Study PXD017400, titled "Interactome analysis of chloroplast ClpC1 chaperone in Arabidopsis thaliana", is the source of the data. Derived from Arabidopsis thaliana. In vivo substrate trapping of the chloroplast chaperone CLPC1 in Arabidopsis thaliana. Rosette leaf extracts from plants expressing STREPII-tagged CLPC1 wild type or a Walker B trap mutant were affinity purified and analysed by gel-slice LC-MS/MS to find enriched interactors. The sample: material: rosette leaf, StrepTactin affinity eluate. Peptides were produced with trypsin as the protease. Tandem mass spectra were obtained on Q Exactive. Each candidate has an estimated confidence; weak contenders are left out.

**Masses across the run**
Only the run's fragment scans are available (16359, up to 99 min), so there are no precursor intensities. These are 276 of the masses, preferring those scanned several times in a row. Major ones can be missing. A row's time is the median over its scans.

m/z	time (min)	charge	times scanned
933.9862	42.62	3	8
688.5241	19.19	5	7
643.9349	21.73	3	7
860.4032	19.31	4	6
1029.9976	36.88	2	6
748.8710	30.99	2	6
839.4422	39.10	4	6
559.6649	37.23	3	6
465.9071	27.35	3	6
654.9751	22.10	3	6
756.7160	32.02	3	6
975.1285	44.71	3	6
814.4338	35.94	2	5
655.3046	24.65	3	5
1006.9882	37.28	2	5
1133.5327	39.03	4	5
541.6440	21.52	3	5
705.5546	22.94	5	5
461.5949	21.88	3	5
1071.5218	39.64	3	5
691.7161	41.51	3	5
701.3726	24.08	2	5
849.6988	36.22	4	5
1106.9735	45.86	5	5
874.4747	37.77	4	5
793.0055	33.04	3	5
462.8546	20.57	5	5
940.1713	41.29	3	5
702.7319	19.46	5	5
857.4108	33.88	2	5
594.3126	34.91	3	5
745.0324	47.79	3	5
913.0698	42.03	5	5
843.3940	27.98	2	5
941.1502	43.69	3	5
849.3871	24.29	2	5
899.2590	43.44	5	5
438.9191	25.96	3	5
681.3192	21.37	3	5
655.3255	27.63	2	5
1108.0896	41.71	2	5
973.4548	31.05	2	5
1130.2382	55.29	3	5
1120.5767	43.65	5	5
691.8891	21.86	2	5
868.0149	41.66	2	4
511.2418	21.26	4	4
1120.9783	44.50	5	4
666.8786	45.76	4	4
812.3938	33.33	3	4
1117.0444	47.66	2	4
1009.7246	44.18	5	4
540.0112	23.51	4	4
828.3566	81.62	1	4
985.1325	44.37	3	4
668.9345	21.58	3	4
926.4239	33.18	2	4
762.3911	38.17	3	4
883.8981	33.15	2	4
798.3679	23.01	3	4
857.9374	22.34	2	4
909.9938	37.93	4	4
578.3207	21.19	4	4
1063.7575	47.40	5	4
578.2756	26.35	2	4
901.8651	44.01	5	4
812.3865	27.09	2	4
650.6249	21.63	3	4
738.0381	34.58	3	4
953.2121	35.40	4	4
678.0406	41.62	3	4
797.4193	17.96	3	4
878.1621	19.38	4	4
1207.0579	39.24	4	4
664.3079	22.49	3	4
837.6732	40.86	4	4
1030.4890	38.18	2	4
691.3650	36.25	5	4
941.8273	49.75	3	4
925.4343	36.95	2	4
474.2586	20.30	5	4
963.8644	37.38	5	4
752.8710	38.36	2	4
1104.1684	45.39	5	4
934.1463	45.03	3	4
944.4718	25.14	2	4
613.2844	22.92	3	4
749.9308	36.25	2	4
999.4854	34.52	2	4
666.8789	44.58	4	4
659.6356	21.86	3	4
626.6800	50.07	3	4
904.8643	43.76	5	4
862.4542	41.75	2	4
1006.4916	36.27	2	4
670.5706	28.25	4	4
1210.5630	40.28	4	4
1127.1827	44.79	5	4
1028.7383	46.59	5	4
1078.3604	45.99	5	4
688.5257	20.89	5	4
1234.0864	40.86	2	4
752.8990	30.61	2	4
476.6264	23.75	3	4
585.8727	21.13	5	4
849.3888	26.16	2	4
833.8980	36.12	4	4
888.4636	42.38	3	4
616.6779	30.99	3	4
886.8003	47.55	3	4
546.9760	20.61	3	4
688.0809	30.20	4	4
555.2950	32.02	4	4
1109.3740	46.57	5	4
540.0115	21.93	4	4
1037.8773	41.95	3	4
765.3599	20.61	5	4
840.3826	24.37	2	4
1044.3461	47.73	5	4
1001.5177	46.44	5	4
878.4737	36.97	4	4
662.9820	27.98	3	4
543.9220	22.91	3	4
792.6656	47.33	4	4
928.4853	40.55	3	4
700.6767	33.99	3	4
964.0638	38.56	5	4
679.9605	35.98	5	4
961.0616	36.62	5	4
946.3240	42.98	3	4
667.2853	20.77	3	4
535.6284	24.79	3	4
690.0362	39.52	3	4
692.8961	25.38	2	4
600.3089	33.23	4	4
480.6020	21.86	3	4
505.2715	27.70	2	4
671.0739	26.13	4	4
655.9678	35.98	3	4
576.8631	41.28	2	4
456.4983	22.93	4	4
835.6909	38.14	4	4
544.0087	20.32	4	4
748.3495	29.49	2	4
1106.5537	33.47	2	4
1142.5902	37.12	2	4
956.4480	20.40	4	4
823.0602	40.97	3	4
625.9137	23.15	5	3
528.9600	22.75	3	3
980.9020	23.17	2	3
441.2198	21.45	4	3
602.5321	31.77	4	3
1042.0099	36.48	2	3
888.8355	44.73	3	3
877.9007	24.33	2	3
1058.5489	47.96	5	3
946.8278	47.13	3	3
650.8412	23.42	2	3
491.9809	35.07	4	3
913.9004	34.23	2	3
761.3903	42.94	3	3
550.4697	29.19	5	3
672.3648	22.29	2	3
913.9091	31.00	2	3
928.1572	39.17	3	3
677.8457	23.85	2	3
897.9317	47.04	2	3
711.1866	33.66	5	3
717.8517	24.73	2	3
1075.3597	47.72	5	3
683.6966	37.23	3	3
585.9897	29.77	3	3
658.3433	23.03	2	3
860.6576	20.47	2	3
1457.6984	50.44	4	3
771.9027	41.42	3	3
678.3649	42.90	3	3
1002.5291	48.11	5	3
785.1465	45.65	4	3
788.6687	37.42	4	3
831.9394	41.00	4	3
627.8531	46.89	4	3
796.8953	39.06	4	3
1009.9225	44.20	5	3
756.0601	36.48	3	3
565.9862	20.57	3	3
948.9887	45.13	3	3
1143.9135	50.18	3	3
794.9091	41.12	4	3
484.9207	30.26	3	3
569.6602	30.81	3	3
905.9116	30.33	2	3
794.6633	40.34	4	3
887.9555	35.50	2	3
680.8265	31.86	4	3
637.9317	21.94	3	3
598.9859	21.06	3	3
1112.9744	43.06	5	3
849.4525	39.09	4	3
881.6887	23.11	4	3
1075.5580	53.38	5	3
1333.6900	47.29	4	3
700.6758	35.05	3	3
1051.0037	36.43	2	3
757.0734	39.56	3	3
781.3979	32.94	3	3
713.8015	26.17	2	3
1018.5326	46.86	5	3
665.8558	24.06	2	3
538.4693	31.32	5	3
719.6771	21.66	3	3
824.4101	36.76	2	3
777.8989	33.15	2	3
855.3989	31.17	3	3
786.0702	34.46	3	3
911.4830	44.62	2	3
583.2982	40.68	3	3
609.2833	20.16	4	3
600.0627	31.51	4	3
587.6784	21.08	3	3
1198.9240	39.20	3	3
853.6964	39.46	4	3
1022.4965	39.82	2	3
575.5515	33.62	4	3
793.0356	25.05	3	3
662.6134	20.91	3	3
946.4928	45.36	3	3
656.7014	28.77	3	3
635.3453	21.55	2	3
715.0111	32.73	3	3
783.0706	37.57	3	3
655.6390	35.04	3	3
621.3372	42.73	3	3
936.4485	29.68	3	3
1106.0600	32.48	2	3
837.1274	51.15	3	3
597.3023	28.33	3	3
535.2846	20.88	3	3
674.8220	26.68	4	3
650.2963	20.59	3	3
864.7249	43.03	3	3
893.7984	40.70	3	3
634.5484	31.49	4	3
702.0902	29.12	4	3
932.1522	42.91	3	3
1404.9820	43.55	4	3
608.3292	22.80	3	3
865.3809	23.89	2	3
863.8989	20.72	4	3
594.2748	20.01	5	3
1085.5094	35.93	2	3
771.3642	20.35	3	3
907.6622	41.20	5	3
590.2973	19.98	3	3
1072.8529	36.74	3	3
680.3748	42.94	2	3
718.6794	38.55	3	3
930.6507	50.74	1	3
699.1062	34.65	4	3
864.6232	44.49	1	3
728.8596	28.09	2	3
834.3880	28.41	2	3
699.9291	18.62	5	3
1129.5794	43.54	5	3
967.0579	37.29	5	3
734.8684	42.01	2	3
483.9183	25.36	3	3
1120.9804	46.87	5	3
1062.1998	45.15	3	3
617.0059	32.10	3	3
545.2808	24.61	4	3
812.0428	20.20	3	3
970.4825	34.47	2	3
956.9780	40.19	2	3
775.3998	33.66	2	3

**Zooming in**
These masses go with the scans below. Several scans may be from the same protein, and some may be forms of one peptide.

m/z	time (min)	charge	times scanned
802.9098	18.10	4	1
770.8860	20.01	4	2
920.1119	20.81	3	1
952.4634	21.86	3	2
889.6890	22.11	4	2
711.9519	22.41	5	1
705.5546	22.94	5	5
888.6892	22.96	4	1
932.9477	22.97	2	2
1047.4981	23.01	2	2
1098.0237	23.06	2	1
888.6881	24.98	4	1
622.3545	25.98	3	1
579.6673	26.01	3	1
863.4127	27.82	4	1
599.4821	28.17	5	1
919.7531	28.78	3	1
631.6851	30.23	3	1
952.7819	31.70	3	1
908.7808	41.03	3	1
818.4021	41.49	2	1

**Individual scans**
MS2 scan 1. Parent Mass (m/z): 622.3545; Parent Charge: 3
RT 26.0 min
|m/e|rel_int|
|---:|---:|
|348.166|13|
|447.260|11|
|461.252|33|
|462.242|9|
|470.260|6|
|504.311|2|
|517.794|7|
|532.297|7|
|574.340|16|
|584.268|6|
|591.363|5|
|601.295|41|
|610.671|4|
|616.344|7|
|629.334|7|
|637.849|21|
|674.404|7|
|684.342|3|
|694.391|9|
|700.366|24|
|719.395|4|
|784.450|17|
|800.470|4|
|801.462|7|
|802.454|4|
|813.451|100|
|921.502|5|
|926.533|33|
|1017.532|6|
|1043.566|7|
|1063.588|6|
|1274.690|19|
Labelled peaks: y5 = 601.295, y6 +V = 700.366, y7 +L = 813.451, y8 +I = 926.533, y9 +H = 1063.588, y9(2+) = 532.297, y11 +PN = 1274.690, y11(2+) = 637.849, y12(2+) +I = 694.391, y14(2+) +VI = 800.470, b5 = 591.363, b7 +PN = 802.454, b8(2+) +H = 470.260, y5-17 = 584.268, y11-17(2+) = 629.334, b3-17 = 348.166, b4-17 = 461.252, b5-17 = 574.340, b7-18 = 784.450, b8-18 = 921.502, b9-18(2+) = 517.794, precursor-18(3+) = 616.344, PNHILV internal = 674.404
Call: QHVIIPNHILVPEAER
Posterior probability: 99%
Protein: Flocculation protein (DUF1296) (At3g07660, Q0WUY5)

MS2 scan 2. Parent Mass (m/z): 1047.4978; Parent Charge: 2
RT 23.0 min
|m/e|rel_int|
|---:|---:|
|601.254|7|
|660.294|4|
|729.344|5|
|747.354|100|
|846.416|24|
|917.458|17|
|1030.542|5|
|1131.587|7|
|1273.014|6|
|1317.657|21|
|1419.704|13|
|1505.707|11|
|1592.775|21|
Labelled peaks: y7 = 747.354, y8 +V = 846.416, y9 +A = 917.458, y10 +L = 1030.542, y11 +T = 1131.587, y13 +GE = 1317.657, y16 +SST = 1592.775, y7-18 = 729.344
Call: TQGSGASSTGETLAVPTEASDK
Posterior probability: 90%
Protein: Flocculation protein (DUF1296) (At3g07660, Q0WUY5)

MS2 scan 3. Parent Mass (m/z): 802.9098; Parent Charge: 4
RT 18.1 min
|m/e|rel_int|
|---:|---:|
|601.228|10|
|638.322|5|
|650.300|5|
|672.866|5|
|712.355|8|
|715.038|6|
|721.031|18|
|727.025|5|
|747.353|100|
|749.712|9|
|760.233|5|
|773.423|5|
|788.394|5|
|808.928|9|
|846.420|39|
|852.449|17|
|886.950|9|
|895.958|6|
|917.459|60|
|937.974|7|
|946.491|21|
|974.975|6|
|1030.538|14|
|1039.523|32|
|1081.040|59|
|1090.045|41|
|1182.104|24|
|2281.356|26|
Against scan 2, the neutral mass is about 1114.63 Da heavier. The peaks in common include scan 2's y7, y8, y9 and y10.
Labelled peaks: y6 = 650.300, y7 +P = 747.353, y8 +V = 846.420, y9 +A = 917.459, y10 +L = 1030.538, b12(2+) = 672.866, b15(2+) +GSG = 773.423, b16(2+) +A = 808.928, b17(2+) +S = 852.449, b18(2+) +S = 895.958, b19(2+) +T = 946.491, b21(2+) +GE = 1039.523, b22(2+) +T = 1090.045, b22(3+) = 727.025, b24(2+) +LA = 1182.104, b24(3+) = 788.394, b18-18(2+) = 886.950, b19-17(2+) = 937.974, b22-18(2+) = 1081.040
Call: KPKPVVNHNTTQGSGASSTGETLAVPTEASDK
Posterior probability: 90%
Protein: Flocculation protein (DUF1296) (At3g07660, Q0WUY5)

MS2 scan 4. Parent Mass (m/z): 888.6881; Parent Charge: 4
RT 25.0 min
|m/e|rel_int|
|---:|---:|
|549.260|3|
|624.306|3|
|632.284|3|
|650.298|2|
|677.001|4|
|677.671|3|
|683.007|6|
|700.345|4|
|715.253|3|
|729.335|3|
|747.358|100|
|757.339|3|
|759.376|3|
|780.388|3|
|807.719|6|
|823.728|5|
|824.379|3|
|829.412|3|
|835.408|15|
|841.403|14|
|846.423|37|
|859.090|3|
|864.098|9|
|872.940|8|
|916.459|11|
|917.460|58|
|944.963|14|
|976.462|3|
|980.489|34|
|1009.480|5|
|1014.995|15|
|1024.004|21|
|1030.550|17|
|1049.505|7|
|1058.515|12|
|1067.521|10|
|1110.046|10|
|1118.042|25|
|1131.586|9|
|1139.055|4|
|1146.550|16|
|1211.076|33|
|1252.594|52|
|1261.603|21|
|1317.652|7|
Labelled peaks: y5 = 549.260, y6 +T = 650.298, y7 +P = 747.358, y8 +V = 846.423, y9 +A = 917.460, y10 +L = 1030.550, y11 +T = 1131.586, y13 +GE = 1317.652, b15(2+) = 872.940, b16(2+) +S = 916.459, b17(2+) +G = 944.963, b18(2+) +A = 980.489, b19(2+) +S = 1024.004, b19(3+) = 683.007, b20(2+) +S = 1067.521, b21(2+) +T = 1118.042, b22(2+) +G = 1146.550, b23(2+) +E = 1211.076, b23(3+) = 807.719, b24(2+) +T = 1261.603, b24(3+) = 841.403, y6-18 = 632.284, y7-18 = 729.335, b19-18(2+) = 1014.995, b20-18(2+) = 1058.515, b24-18(2+) = 1252.594
Call: EWKPKPVVNHNTT(fo)QGSGASSTGETLAVPTEASDK
Posterior probability: 5%
Other contenders: EWKPKPVVNHNT(fo)TQGSGASSTGETLAVPTEASDK (5%); EWK(fo)PKPVVNHNTTQGSGASSTGETLAVPTEASDK (5%); (fo)-EWKPKPVVNHNTTQGSGASSTGETLAVPTEASDK (5%); anything else (80%)
Protein: Flocculation protein (DUF1296) (At3g07660, Q0WUY5), if the peptide is right

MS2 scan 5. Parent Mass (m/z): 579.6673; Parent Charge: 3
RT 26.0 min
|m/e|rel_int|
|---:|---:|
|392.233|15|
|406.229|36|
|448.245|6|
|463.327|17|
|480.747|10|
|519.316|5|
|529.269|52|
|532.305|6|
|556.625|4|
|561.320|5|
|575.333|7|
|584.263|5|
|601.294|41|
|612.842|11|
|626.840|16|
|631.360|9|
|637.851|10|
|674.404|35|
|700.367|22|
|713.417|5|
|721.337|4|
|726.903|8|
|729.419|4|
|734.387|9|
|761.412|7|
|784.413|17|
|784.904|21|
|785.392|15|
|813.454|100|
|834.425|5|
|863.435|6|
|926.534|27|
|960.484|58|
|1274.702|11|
Relative to scan 1, the neutral mass is about 128.06 Da lighter. Shared peaks include that scan's y5, y6, y7, y8, y9(2+), y11 and y11(2+). Moved by the same mass, divided by the ion's charge: scan 1's b7 to 674.404 (b6 here), b8(2+) to 406.229 (b7(2+) here).
Labelled peaks: y5 = 601.294, y6 +V = 700.367, y7 +L = 813.454, y8 +I = 926.534, y9(2+) +H = 532.305, y11 +PN = 1274.702, y11(2+) = 637.851, b6 = 674.404, b7(2+) +H = 406.229, b9(2+) +IL = 519.316, y5-17 = 584.263, PNHIL internal = 575.333
Call: HVIIPNHILVPEAER
Posterior probability: 90%
Protein: Flocculation protein (DUF1296) (At3g07660, Q0WUY5)

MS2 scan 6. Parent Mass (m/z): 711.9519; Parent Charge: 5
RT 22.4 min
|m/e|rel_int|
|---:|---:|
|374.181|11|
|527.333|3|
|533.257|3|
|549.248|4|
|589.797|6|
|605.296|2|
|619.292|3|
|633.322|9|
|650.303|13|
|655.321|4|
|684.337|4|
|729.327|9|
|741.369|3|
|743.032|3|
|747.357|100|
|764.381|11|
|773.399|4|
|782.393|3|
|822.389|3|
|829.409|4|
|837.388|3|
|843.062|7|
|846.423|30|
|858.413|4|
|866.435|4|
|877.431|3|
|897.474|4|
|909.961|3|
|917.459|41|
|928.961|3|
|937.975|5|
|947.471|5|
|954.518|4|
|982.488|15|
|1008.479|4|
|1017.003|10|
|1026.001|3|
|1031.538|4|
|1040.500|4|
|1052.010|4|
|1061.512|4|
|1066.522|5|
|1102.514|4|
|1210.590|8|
Labelled peaks: y5 = 549.248, y6 +T = 650.303, y7 +P = 747.357, y7(2+) = 374.181, y8 +V = 846.423, y9 +A = 917.459, b7 = 897.474, b13(2+) = 782.393, b18(2+) = 982.488, b18(3+) = 655.321, b19(2+) +S = 1026.001, b19(3+) = 684.337, y8-17 = 829.409, b13-18(2+) = 773.399, b15-17(2+) = 866.435, b17-18(2+) = 937.975, b19-18(2+) = 1017.003
Call: EW(diox)KPKPVVNHNTTQGSGASSTGETLAVPTEASDK
Posterior probability: 35%
Other contenders: anything else (65%)
Protein: Flocculation protein (DUF1296) (At3g07660, Q0WUY5), if the peptide is right

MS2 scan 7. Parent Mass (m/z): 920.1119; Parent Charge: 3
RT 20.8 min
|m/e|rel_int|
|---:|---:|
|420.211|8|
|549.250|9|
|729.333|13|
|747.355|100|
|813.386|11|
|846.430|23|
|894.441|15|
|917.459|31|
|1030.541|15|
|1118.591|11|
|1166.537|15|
Relative to scan 3, the neutral mass is about 450.30 Da lighter. Recurring here: scan 3's y7, y8, y9 and y10.
Labelled peaks: y4 = 420.211, y5 +E = 549.250, y7 +PT = 747.355, y8 +V = 846.430, y9 +A = 917.459, y10 +L = 1030.541, b8 = 894.441, b12 = 1166.537, y7-18 = 729.333
Call: VVNHNTTQGSGASSTGETLAVPTEASDK
Posterior probability: 90%
Protein: Flocculation protein (DUF1296) (At3g07660, Q0WUY5)

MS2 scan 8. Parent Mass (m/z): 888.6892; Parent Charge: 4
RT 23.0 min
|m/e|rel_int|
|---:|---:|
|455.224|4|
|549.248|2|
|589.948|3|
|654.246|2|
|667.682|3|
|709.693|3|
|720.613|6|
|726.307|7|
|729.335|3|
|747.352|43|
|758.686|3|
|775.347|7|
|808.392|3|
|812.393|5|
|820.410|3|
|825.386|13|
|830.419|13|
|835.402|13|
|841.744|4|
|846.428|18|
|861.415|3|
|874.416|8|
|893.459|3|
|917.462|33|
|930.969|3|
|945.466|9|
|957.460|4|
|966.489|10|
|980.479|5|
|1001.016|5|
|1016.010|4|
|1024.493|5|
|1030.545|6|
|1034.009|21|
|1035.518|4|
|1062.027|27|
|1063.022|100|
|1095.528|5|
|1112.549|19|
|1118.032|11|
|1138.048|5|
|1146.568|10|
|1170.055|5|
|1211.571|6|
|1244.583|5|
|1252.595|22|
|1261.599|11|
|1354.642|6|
Labelled peaks: y5 = 549.248, y7 +PT = 747.352, y8 +V = 846.428, y9 +A = 917.462, y10 +L = 1030.545, y25(3+) = 825.386, b14(2+) = 830.419, b17(2+) +GSG = 930.969, b18(2+) +A = 966.489, b21(2+) +SS(fo)T = 1118.032, b22(2+) +G = 1146.568, b24(2+) +ET = 1261.599, y7-18 = 729.335, b16-18(2+) = 893.459, b19-18(2+) = 1001.016, b22-17(2+) = 1138.048, b24-18(2+) = 1252.595
Call: EWKPKPVVNHNTTQGSGASS(fo)TGETLAVPTEASDK
Posterior probability: 10%
Other contenders: EWKPKPVVNHNTTQGSGAS(fo)STGETLAVPTEASDK (10%); EWKPKPVVNHNTTQGSGASST(fo)GETLAVPTEASDK (10%); anything else (70%)
Protein: Flocculation protein (DUF1296) (At3g07660, Q0WUY5), if the peptide is right

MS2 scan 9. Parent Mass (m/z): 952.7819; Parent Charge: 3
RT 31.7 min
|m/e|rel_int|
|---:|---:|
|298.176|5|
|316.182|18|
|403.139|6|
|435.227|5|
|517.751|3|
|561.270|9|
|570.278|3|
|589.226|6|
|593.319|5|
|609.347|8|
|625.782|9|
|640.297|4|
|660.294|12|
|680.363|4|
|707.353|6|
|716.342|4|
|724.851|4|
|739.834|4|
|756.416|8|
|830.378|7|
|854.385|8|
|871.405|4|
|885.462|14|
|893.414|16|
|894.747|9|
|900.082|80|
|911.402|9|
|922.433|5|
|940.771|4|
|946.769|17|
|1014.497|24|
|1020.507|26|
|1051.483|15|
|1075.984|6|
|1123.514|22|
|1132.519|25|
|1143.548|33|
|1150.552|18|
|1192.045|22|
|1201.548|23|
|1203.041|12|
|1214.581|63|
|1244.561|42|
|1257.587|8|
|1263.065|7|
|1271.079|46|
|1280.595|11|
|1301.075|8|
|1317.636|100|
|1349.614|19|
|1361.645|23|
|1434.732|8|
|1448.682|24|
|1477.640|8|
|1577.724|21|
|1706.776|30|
Labelled peaks: y3 +PTV = 316.182, y5 +RH = 609.347, y6 +F = 756.416, y7 +E = 885.462, y8 +E = 1014.497, y9 +E = 1143.548, y10 +A = 1214.581, y11 +F = 1361.645, y12 +S = 1448.682, y12(2+) = 724.851, y13 +E = 1577.724, y14 +E = 1706.776, y19(2+) = 1132.519, y21(2+) +SH = 1244.561, y22(2+) +L = 1301.075, y23(2+) +P = 1349.614, y23(3+) = 900.082, b7 = 707.353, b9 +SQ = 922.433, b10 +E = 1051.483, b11 +V = 1150.552, b12(2+) +E = 640.297, b22(2+) = 1271.079, y3-18 = 298.176, y4-18 = 435.227, y12-17(2+) = 716.342, y19-18(2+) = 1123.514, y20-18(2+) = 1192.045, b14-18 = 1477.640, b14-17(2+) = 739.834, precursor-18(3+) = 946.769, EFRH internal = 570.278
Call: SAPLSHNSQEVEESFAEEEFRHPTV
Posterior probability: 99%
Protein: Flocculation protein (DUF1296) (At3g07660, Q0WUY5)

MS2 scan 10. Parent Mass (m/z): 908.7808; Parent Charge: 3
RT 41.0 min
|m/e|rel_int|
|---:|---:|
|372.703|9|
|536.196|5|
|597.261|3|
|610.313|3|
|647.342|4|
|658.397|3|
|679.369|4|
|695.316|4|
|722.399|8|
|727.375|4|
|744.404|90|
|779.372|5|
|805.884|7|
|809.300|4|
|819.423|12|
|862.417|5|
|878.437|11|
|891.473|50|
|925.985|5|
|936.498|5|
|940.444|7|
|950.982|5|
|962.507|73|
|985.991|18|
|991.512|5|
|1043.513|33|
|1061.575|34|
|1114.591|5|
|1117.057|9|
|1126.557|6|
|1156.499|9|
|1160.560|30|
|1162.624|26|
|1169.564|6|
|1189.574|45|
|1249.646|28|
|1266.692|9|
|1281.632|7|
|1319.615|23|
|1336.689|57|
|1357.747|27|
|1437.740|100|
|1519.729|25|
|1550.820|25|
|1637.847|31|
Labelled peaks: y5 = 647.342, y6 +P = 744.404, y6(2+) = 372.703, y7 +F = 891.473, y8 +A = 962.507, y9 +V = 1061.575, y10 +T = 1162.624, y11 +S = 1249.646, y12 +S = 1336.689, y13 +T = 1437.740, y14 +I = 1550.820, y15 +S = 1637.847, y15(2+) = 819.423, y18(2+) +ADF = 985.991, y19(2+) +D = 1043.513, y20(2+) +F = 1117.057, y21(2+) +S = 1160.560, y6-17 = 727.375, b11-18 = 1156.499
Call: LSFGSFDADFSITSSTVAFPQSEKR
Posterior probability: 99%
Protein: Flocculation protein (DUF1296) (At3g07660, Q0WUY5)

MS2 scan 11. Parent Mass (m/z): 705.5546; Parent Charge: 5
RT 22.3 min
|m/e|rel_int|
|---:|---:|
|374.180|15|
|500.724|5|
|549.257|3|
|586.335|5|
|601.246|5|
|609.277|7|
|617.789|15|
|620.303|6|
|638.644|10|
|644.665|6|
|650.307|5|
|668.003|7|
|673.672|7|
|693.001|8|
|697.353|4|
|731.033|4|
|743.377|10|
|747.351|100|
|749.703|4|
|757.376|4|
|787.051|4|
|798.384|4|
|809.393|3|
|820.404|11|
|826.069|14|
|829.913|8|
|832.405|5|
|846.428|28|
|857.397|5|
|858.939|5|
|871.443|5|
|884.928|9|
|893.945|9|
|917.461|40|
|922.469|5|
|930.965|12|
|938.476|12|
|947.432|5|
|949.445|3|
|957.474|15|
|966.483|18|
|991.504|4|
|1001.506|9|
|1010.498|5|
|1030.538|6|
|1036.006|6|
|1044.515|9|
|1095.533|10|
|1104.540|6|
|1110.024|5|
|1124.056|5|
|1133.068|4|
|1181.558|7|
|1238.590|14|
Relative to scan 3, the neutral mass is about 315.13 Da heavier. The peaks in common include scan 3's y6, y7, y8, y9 and y10. Moved by the same mass, divided by the ion's charge: scan 3's b16(2+) to 966.483 (b18(2+) here).
Labelled peaks: y5 = 549.257, y6 +T = 650.307, y7 +P = 747.351, y7(2+) = 374.180, y8 +V = 846.428, y9 +A = 917.461, y10 +L = 1030.538, y17(2+) = 832.405, b15(2+) = 858.939, b17(2+) +SG = 930.965, b18(2+) +A = 966.483, b18(3+) = 644.665, b19(3+) +S = 673.672, b23(3+) = 798.384, b16-17(2+) = 893.945, b17-17(2+) = 922.469, b18-18(2+) = 957.474, b19-17(2+) = 1001.506, b20-18(2+) = 1044.515, b21-17(2+) = 1095.533, b22-17(2+) = 1124.056, b24-18(2+) = 1238.590, PTEASD internal = 601.246
Call: EWKPKPVVNHNTTQGSGASSTGETLAVPTEASDK
Posterior probability: 90%
Protein: Flocculation protein (DUF1296) (At3g07660, Q0WUY5)

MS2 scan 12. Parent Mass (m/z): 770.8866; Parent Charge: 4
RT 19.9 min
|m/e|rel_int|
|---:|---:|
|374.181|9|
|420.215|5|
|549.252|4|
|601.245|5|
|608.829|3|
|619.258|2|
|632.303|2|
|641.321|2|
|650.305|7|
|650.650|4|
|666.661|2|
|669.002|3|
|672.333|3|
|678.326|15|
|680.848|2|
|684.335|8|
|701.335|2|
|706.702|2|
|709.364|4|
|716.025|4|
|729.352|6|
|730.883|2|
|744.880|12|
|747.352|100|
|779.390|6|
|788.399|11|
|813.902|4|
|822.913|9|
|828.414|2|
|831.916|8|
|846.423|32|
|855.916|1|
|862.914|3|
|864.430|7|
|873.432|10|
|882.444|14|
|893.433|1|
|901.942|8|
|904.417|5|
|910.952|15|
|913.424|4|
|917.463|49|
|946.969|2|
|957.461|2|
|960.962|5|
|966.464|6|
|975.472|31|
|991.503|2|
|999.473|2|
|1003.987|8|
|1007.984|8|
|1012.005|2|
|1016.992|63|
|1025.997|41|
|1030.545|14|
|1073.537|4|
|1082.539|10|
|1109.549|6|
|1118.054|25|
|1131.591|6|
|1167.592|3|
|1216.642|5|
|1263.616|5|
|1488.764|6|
Against scan 3, this peptide measures about 128.09 Da lighter. The peaks in common include that scan's y6, y7, y8, y9 and y10. Shifted by that mass, divided by the ion's charge: scan 3's b12(2+) to 608.829 (b11(2+) here), b15(2+) to 709.364 (b14(2+) here), b16(2+) to 744.880 (b15(2+) here), b17(2+) to 788.399 (b16(2+) here), b18(2+) to 831.916 (b17(2+) here).
Labelled peaks: y4 = 420.215, y5 +E = 549.252, y6 +T = 650.305, y7 +P = 747.352, y7(2+) = 374.181, y8 +V = 846.423, y9 +A = 917.463, y10 +L = 1030.545, y11 +T = 1131.591, b11 = 1216.642, b11(2+) = 608.829, b13(2+) +GS = 680.848, b14(2+) +G = 709.364, b15 +A = 1488.764, b15(2+) = 744.880, b16(2+) +S = 788.399, b17(2+) +S = 831.916, b18(2+) +T = 882.444, b19(2+) +G = 910.952, b20(2+) +E = 975.472, b20(3+) = 650.650, b21(2+) +T = 1025.997, b21(3+) = 684.335, b22(2+) +L = 1082.539, b23(2+) +A = 1118.054, b24(2+) +V = 1167.592, y7-18 = 729.352, y8-18 = 828.414, y14-17(2+) = 701.335, b13-17(2+) = 672.333, b16-18(2+) = 779.390, b17-18(2+) = 822.913, b18-18(2+) = 873.432, b19-18(2+) = 901.942, b20-18(2+) = 966.464, b21-18(2+) = 1016.992, b22-18(2+) = 1073.537, b23-17(2+) = 1109.549, PTEASD internal = 601.245
Call: PKPVVNHNTTQGSGASSTGETLAVPTEASDK
Posterior probability: 99%
Protein: Flocculation protein (DUF1296) (At3g07660, Q0WUY5)

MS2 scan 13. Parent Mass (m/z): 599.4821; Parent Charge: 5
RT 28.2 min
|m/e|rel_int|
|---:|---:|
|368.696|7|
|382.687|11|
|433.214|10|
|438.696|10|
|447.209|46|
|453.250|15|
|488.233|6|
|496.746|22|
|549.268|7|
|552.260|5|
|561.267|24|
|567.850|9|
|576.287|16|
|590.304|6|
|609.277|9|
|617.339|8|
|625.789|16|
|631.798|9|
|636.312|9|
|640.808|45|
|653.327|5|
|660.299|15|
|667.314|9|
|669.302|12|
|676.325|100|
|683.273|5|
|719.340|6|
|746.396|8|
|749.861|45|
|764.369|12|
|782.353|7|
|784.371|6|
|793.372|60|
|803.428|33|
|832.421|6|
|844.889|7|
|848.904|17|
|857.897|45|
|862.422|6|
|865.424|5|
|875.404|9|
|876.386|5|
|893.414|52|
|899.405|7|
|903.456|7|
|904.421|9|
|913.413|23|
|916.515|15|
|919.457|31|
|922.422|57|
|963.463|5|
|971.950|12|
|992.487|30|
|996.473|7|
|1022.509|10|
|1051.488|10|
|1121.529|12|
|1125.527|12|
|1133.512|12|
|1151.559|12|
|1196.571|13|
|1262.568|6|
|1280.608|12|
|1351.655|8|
Compared with scan 9, this peptide measures about 137.05 Da heavier. Recurring here: scan 9's b9 and b10. Moved by the same mass: scan 9's y5 to 746.396 (y6 here), y7 to 1022.509 (y8 here), y8 to 1151.559 (y9 here), y9 to 1280.608 (y10 here), y10 to 1351.655 (y11 here).
Labelled peaks: y4 = 453.250, y5 +H = 590.304, y6 +R = 746.396, y8 +EF = 1022.509, y9 +E = 1151.559, y9(2+) = 576.287, y10 +E = 1280.608, y10(2+) = 640.808, y11 +A = 1351.655, y11(2+) = 676.325, y12(2+) +F = 749.861, y13(2+) +S = 793.372, y14(2+) +E = 857.897, y16(2+) +VE = 971.950, y23(3+) = 913.413, b9 = 922.422, b10 +E = 1051.488, y11-18(2+) = 667.314, y13-18(2+) = 784.371, y14-18(2+) = 848.904, b9-18 = 904.421, b11-17 = 1133.512, b12-17 = 1262.568, b12-17(2+) = 631.798, PLSHNS internal = 636.312
Call: SAPLSHNSQEVEESFAEEEFRHPTVH
Posterior probability: 99%
Protein: Flocculation protein (DUF1296) (At3g07660, Q0WUY5)

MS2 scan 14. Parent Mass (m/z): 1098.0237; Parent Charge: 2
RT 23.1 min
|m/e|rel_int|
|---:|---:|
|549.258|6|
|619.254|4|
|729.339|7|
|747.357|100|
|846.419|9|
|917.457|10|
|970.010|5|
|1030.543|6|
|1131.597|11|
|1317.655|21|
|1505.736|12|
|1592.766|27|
Relative to scan 2, the neutral mass is about 101.05 Da heavier. The peaks in common include scan 2's y7, y8, y9, y10, y11, y13 and y16.
Labelled peaks: y5 = 549.258, y7 +PT = 747.357, y8 +V = 846.419, y9 +A = 917.457, y10 +L = 1030.543, y11 +T = 1131.597, y13 +GE = 1317.655, y15 +ST = 1505.736, y16 +S = 1592.766, y7-18 = 729.339
Call: TTQGSGASSTGETLAVPTEASDK
Posterior probability: 90%
Protein: Flocculation protein (DUF1296) (At3g07660, Q0WUY5)

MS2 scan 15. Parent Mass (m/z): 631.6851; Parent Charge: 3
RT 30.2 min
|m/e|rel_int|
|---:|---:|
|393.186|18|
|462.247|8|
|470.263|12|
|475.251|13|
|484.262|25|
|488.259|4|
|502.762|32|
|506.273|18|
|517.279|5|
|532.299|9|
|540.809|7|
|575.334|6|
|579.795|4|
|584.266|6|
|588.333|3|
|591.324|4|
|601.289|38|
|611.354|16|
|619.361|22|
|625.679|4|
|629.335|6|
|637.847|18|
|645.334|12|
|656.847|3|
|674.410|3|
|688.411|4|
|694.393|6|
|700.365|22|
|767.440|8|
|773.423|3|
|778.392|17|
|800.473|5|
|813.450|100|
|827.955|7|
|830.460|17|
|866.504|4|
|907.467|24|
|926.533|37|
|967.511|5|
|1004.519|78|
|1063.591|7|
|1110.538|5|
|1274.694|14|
Relative to scan 1, this peptide measures about 27.99 Da heavier. The peaks in common include that scan's y7, y8, y9, y9(2+), y11, y11(2+), y12(2+) and y14(2+). Shifted by that mass, divided by the ion's charge: that scan's b5 to 619.361, b7 to 830.460, b8(2+) to 484.262.
Labelled peaks: y5 = 601.289, y6 +V = 700.365, y7 +L = 813.450, y8 +I = 926.533, y9 +H = 1063.591, y9(2+) = 532.299, y11 +PN = 1274.694, y11(2+) = 637.847, y12(2+) +I = 694.393, y14(2+) +VI = 800.473, b3 +(fo)-QHV = 393.186, b4 +I = 506.273, b5 +I = 619.361, b7 +PN = 830.460, b8 +H = 967.511, b8(2+) = 484.262, b9(2+) +I = 540.809, y5-17 = 584.266, y11-17(2+) = 629.335, b4-18 = 488.259, b8-18(2+) = 475.251, b10-18(2+) = 588.333, precursor-18(3+) = 625.679, IPNH internal = 462.247, PNHIL internal = 575.334
Call: (fo)-QHVIIPNHILVPEAER
Posterior probability: 85%
Other contenders: anything else (15%)
Protein: Flocculation protein (DUF1296) (At3g07660, Q0WUY5)

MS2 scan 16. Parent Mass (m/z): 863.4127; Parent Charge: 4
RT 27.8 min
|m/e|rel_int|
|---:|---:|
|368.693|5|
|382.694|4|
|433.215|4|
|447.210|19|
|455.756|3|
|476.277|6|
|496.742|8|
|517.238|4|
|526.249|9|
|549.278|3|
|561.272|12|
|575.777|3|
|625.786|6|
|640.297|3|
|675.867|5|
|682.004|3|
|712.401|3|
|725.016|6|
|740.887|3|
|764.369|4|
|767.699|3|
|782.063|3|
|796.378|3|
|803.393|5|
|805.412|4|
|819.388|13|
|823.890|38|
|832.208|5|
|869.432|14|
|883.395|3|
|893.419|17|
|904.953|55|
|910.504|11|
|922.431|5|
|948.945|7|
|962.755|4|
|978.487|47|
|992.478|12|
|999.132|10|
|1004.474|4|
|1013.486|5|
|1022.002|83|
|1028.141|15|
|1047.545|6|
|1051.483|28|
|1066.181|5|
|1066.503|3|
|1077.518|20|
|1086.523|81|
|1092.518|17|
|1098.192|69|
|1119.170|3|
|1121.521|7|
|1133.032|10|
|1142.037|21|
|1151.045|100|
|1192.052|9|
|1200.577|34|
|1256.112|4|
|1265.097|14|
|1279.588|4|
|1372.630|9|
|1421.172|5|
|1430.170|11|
Against scan 13, the neutral mass is about 457.25 Da heavier. Recurring here: that scan's b9 and b10. Moved by the same mass, divided by the ion's charge: scan 13's y4 to 910.504 (y8 here), y5 to 1047.545 (y9 here), y10(2+) to 869.432 (y14(2+) here), y11(2+) to 904.953 (y15(2+) here), y12(2+) to 978.487 (y16(2+) here).
Labelled peaks: y4 = 476.277, y6 +VH = 712.401, y8 +PT = 910.504, y8(2+) = 455.756, y9 +H = 1047.545, y11(2+) +FR = 675.867, y14(2+) +EEE = 869.432, y15(2+) +A = 904.953, y16(2+) +F = 978.487, y17(2+) +S = 1022.002, y18(2+) +E = 1086.523, y19(2+) +E = 1151.045, y19(3+) = 767.699, y20(2+) +V = 1200.577, y21(2+) +E = 1265.097, y23(2+) +SQ = 1372.630, y25(3+) +HN = 999.132, y26(3+) +S = 1028.141, y28(3+) +PL = 1098.192, y28(4+) = 823.890, b9 = 922.431, b10 +E = 1051.483, b10(2+) = 526.249, b11(2+) +V = 575.777, b12 +E = 1279.588, b12(2+) = 640.297, y17-17(2+) = 1013.486, y18-18(2+) = 1077.518, y19-18(2+) = 1142.037, y20-17(2+) = 1192.052, y21-18(2+) = 1256.112, y24-17(2+) = 1421.172, b10-18(2+) = 517.238, PLSHN internal = 549.278
Call: SAPLSHNSQEVEESFAEEEFRHPTVHSIEK
Posterior probability: 99%
Protein: Flocculation protein (DUF1296) (At3g07660, Q0WUY5)

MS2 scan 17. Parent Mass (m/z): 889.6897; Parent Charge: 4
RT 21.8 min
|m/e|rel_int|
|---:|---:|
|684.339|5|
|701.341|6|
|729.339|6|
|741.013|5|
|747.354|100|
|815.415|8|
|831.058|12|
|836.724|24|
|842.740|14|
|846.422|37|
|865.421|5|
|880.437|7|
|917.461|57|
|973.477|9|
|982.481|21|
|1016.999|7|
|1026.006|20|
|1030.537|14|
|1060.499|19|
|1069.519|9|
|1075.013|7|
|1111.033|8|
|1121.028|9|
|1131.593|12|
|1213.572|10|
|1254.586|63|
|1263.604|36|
Labelled peaks: y7 = 747.354, y8 +V = 846.422, y9 +A = 917.461, y10 +L = 1030.537, y11 +T = 1131.593, b18(2+) = 982.481, b19(2+) +S = 1026.006, b19(3+) = 684.339, b20(2+) +S = 1069.519, b24(2+) = 1263.604, b24(3+) = 842.740, b25(3+) +L = 880.437, y7-18 = 729.339, y14-17(2+) = 701.341, b18-18(2+) = 973.477, b19-18(2+) = 1016.999, b21-18(2+) = 1111.033, b24-18(2+) = 1254.586
Call: EW(diox)KPKPVVNHNTTQGSGASSTGETLAVPTEASDK
Posterior probability: 30%
Other contenders: anything else (70%)
Protein: Flocculation protein (DUF1296) (At3g07660, Q0WUY5), if the peptide is right

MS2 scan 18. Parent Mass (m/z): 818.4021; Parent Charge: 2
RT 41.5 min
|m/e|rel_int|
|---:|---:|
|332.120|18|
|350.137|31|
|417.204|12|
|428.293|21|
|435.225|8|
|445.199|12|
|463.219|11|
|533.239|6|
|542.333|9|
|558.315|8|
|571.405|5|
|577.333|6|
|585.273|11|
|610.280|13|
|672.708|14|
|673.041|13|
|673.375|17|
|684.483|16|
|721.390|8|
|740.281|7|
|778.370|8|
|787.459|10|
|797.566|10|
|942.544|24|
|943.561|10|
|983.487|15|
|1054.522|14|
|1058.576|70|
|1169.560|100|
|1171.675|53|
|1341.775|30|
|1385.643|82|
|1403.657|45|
Labelled peaks: b5 = 577.333, b7 +GS = 721.390, b9 +FD = 983.487, b10 +A = 1054.522, b11 +D = 1169.560, b11(2+) = 585.273, b13 +FS = 1403.657, b13-18 = 1385.643, SFD internal = 350.137, DFSI internal = 463.219
Call: TKLSFGSFDADFSIT
Posterior probability: 90%
Protein: Flocculation protein (DUF1296) (At3g07660, Q0WUY5)

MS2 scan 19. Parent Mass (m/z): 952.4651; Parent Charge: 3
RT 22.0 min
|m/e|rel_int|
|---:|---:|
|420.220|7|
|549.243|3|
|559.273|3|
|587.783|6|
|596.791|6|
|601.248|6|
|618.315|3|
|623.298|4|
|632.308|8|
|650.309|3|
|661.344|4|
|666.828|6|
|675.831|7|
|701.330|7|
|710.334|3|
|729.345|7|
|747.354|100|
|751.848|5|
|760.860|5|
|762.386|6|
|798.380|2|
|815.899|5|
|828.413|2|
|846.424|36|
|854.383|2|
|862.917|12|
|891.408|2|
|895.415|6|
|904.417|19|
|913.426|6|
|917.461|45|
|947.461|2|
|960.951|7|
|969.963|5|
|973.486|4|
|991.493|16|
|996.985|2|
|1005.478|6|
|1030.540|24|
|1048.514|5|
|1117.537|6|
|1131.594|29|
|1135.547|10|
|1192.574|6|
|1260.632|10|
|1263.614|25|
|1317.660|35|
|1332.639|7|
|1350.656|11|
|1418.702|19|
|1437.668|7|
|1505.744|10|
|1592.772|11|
Against scan 7, the neutral mass is about 97.06 Da heavier. Shared peaks include that scan's y5, y7, y8, y9 and y10. Shifted by that mass: that scan's b8 to 991.493 (b9 here), b12 to 1263.614 (b13 here).
Labelled peaks: y5 = 549.243, y6 +T = 650.309, y7 +P = 747.354, y8 +V = 846.424, y9 +A = 917.461, y10 +L = 1030.540, y11 +T = 1131.594, y12 +E = 1260.632, y13 +G = 1317.660, y14 +T = 1418.702, y15 +S = 1505.744, y16 +S = 1592.772, y19(2+) +SGA = 904.417, y21(2+) +QG = 996.985, b6 = 661.344, b7 +T = 762.386, b9 +TQ = 991.493, b10 +G = 1048.514, b11 +S = 1135.547, b12 +G = 1192.574, b12(2+) = 596.791, b13 +A = 1263.614, b13(2+) = 632.308, b14 +S = 1350.656, b14(2+) = 675.831, b15 +S = 1437.668, b17(2+) +TG = 798.380, b19(2+) +ET = 913.426, b20(2+) +L = 969.963, b21(2+) +A = 1005.478, y7-18 = 729.345, y8-18 = 828.413, y14-17(2+) = 701.330, y19-18(2+) = 895.415, b9-18 = 973.486, b11-18 = 1117.537, b11-18(2+) = 559.273, b12-18(2+) = 587.783, b13-18(2+) = 623.298, b14-18 = 1332.639, b14-18(2+) = 666.828, b15-18(2+) = 710.334, b16-18(2+) = 760.860, b18-17(2+) = 854.383, b20-18(2+) = 960.951, PTEASD internal = 601.248
Call: PVVNHNTTQGSGASSTGETLAVPTEASDK
Posterior probability: 99%
Protein: Flocculation protein (DUF1296) (At3g07660, Q0WUY5)

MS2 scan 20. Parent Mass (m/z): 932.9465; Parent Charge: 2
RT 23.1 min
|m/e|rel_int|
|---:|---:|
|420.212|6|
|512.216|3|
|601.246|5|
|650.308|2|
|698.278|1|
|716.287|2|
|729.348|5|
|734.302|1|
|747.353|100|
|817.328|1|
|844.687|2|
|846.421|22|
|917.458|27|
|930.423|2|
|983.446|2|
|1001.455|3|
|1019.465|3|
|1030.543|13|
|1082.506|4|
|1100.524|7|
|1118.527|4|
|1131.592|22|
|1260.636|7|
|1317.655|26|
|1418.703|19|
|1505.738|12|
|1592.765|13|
Relative to scan 2, the neutral mass is about 229.10 Da lighter. The peaks in common include that scan's y7, y8, y9, y10, y11, y13 and y16.
Labelled peaks: y4 = 420.212, y7 +PTE = 747.353, y8 +V = 846.421, y9 +A = 917.458, y10 +L = 1030.543, y11 +T = 1131.592, y12 +E = 1260.636, y13 +G = 1317.655, y14 +T = 1418.703, y15 +S = 1505.738, y16 +S = 1592.765, b9 = 734.302, b12 +TLA = 1019.465, b13 +V = 1118.527, y7-18 = 729.348, b9-18 = 716.287, b10-18 = 817.328, b11-18 = 930.423, b12-18 = 1001.455, b13-18 = 1100.524, PTEASD internal = 601.246
Call: GSGASSTGETLAVPTEASDK
Posterior probability: 99%
Protein: Flocculation protein (DUF1296) (At3g07660, Q0WUY5)

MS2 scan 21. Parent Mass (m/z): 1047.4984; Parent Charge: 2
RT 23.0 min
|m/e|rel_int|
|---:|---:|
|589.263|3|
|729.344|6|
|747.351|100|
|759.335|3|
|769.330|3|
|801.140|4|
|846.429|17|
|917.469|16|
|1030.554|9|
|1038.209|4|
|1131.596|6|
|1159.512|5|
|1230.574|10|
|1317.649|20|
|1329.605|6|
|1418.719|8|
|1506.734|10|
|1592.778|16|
Same precursor as scan 2 and at about the same time. Shared peaks include that scan's y7, y8, y9, y10, y11, y13 and y16.
Labelled peaks: y7 = 747.351, y8 +V = 846.429, y9 +A = 917.469, y10 +L = 1030.554, y11 +T = 1131.596, y13 +GE = 1317.649, y14 +T = 1418.719, y16 +SS = 1592.778, b7 = 589.263, y7-18 = 729.344, b9-18 = 759.335, b13-18 = 1159.512, b14-18 = 1230.574
Call: TQGSGASSTGETLAVPTEASDK
Posterior probability: 90%
Protein: Flocculation protein (DUF1296) (At3g07660, Q0WUY5)

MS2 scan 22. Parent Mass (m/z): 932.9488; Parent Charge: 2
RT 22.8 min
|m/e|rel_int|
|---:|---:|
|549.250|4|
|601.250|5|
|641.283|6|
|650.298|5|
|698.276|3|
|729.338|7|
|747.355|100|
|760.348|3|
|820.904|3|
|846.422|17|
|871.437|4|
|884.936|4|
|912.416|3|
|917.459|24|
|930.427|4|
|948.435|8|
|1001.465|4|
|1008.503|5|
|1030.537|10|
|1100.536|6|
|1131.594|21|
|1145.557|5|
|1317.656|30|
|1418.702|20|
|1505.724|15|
Same precursor as scan 20 and at about the same time. The peaks in common include scan 20's y7, y8, y9, y10, y11, y13, y14 and y15.
Labelled peaks: y5 = 549.250, y6 +T = 650.298, y7 +P = 747.355, y8 +V = 846.422, y9 +A = 917.459, y10 +L = 1030.537, y11 +T = 1131.594, y13 +GE = 1317.656, y14 +T = 1418.702, y15 +S = 1505.724, b11 = 948.435, y7-18 = 729.338, b11-18 = 930.427, b12-18 = 1001.465, b13-18 = 1100.536, PTEASD internal = 601.250
Call: GSGASSTGETLAVPTEASDK
Posterior probability: 99%
Protein: Flocculation protein (DUF1296) (At3g07660, Q0WUY5)

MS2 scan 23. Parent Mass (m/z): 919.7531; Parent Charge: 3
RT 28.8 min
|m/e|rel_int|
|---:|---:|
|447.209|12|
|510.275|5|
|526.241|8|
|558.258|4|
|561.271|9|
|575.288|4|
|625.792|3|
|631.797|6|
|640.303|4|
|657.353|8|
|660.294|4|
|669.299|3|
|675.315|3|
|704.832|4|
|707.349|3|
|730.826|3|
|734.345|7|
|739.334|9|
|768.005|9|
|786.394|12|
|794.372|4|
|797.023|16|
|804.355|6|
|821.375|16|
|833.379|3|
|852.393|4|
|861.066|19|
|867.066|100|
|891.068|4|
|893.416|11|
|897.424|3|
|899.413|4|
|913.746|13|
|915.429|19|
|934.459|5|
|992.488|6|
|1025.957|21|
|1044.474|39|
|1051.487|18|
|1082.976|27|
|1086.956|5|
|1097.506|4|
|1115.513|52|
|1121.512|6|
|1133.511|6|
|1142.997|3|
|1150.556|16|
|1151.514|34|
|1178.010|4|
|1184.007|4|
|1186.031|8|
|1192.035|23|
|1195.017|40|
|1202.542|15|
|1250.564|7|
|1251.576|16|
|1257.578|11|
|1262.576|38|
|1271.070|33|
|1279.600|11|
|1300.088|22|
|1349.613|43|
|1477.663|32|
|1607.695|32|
Relative to scan 9, this peptide measures about 99.09 Da lighter. Shared peaks include scan 9's b7, b10, b11, b12(2+) and b22(2+). Shifted by that mass: that scan's y7 to 786.394 (y6 here), y8 to 915.429 (y7 here), y9 to 1044.474 (y8 here), y10 to 1115.513 (y9 here), y11 to 1262.576 (y10 here).
Labelled peaks: y4 = 510.275, y5 +F = 657.353, y6 +E = 786.394, y7 +E = 915.429, y8 +E = 1044.474, y9 +A = 1115.513, y9(2+) = 558.258, y10 +F = 1262.576, y10(2+) = 631.797, y11 +S = 1349.613, y11(2+) = 675.315, y13 +EE = 1607.695, y13(2+) = 804.355, y17(2+) = 1025.957, y18(2+) +N = 1082.976, y19(2+) +H = 1151.514, y20(2+) +S = 1195.017, y21(2+) +L = 1251.576, y22(2+) +P = 1300.088, y22(3+) = 867.066, b7 = 707.349, b8 +S = 794.372, b10 +QE = 1051.487, b10(2+) = 526.241, b11 +V = 1150.556, b12 +E = 1279.600, b12(2+) = 640.303, b13(2+) +E = 704.832, b21(2+) = 1202.542, b22(2+) +H = 1271.070, y7-18 = 897.424, y9-18 = 1097.506, y12-18(2+) = 730.826, y19-17(2+) = 1142.997, y20-18(2+) = 1186.031, b6-18 = 575.288, b11-17 = 1133.511, b14-18 = 1477.663, b14-18(2+) = 739.334, precursor-18(3+) = 913.746
Call: SAPLSHNSQEVEESFAEEEFRHPT
Posterior probability: 99%
Protein: Flocculation protein (DUF1296) (At3g07660, Q0WUY5)

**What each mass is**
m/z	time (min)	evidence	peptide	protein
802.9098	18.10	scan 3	KPKPVVNHNTTQGSGASSTGETLAVPTEASDK	Flocculation protein (DUF1296) (Q0WUY5)
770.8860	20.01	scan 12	PKPVVNHNTTQGSGASSTGETLAVPTEASDK	Flocculation protein (DUF1296) (Q0WUY5)
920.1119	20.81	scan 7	VVNHNTTQGSGASSTGETLAVPTEASDK	Flocculation protein (DUF1296) (Q0WUY5)
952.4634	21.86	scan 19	PVVNHNTTQGSGASSTGETLAVPTEASDK	Flocculation protein (DUF1296) (Q0WUY5)
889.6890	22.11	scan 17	EW(diox)KPKPVVNHNTTQGSGASSTGETLAVPTEASDK (only a guess)	Flocculation protein (DUF1296) (Q0WUY5), if the peptide is right
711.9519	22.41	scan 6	EW(diox)KPKPVVNHNTTQGSGASSTGETLAVPTEASDK (only a guess)	Flocculation protein (DUF1296) (Q0WUY5), if the peptide is right
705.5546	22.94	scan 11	EWKPKPVVNHNTTQGSGASSTGETLAVPTEASDK	Flocculation protein (DUF1296) (Q0WUY5)
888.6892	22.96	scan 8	EWKPKPVVNHNTTQGSGASS(fo)TGETLAVPTEASDK (only a guess)	Flocculation protein (DUF1296) (Q0WUY5), if the peptide is right
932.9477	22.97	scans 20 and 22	GSGASSTGETLAVPTEASDK	Flocculation protein (DUF1296) (Q0WUY5)
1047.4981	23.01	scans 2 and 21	TQGSGASSTGETLAVPTEASDK	Flocculation protein (DUF1296) (Q0WUY5)
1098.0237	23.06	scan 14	TTQGSGASSTGETLAVPTEASDK	Flocculation protein (DUF1296) (Q0WUY5)
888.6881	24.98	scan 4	EWKPKPVVNHNTT(fo)QGSGASSTGETLAVPTEASDK (only a guess)	Flocculation protein (DUF1296) (Q0WUY5), if the peptide is right
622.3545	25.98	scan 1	QHVIIPNHILVPEAER	Flocculation protein (DUF1296) (Q0WUY5)
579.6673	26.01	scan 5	HVIIPNHILVPEAER	Flocculation protein (DUF1296) (Q0WUY5)
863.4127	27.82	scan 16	SAPLSHNSQEVEESFAEEEFRHPTVHSIEK	Flocculation protein (DUF1296) (Q0WUY5)
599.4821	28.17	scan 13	SAPLSHNSQEVEESFAEEEFRHPTVH	Flocculation protein (DUF1296) (Q0WUY5)
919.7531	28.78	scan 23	SAPLSHNSQEVEESFAEEEFRHPT	Flocculation protein (DUF1296) (Q0WUY5)
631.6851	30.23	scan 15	(fo)-QHVIIPNHILVPEAER	Flocculation protein (DUF1296) (Q0WUY5)
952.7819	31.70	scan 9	SAPLSHNSQEVEESFAEEEFRHPTV	Flocculation protein (DUF1296) (Q0WUY5)
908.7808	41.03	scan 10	LSFGSFDADFSITSSTVAFPQSEKR	Flocculation protein (DUF1296) (Q0WUY5)
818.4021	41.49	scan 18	TKLSFGSFDADFSIT	Flocculation protein (DUF1296) (Q0WUY5)

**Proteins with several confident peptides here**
- Scans 1, 2, 3, 5, 7, 9, 10, 11, 12, 13, 14, 15, 16, 18, 19, 20, 21, 22 and 23: 16 peptides of Flocculation protein (DUF1296) (At3g07660, Q0WUY5). These scans cover residues 307-340 and 367-439 of its 841 residues. Scans 4, 6, 8 and 17 may belong here too.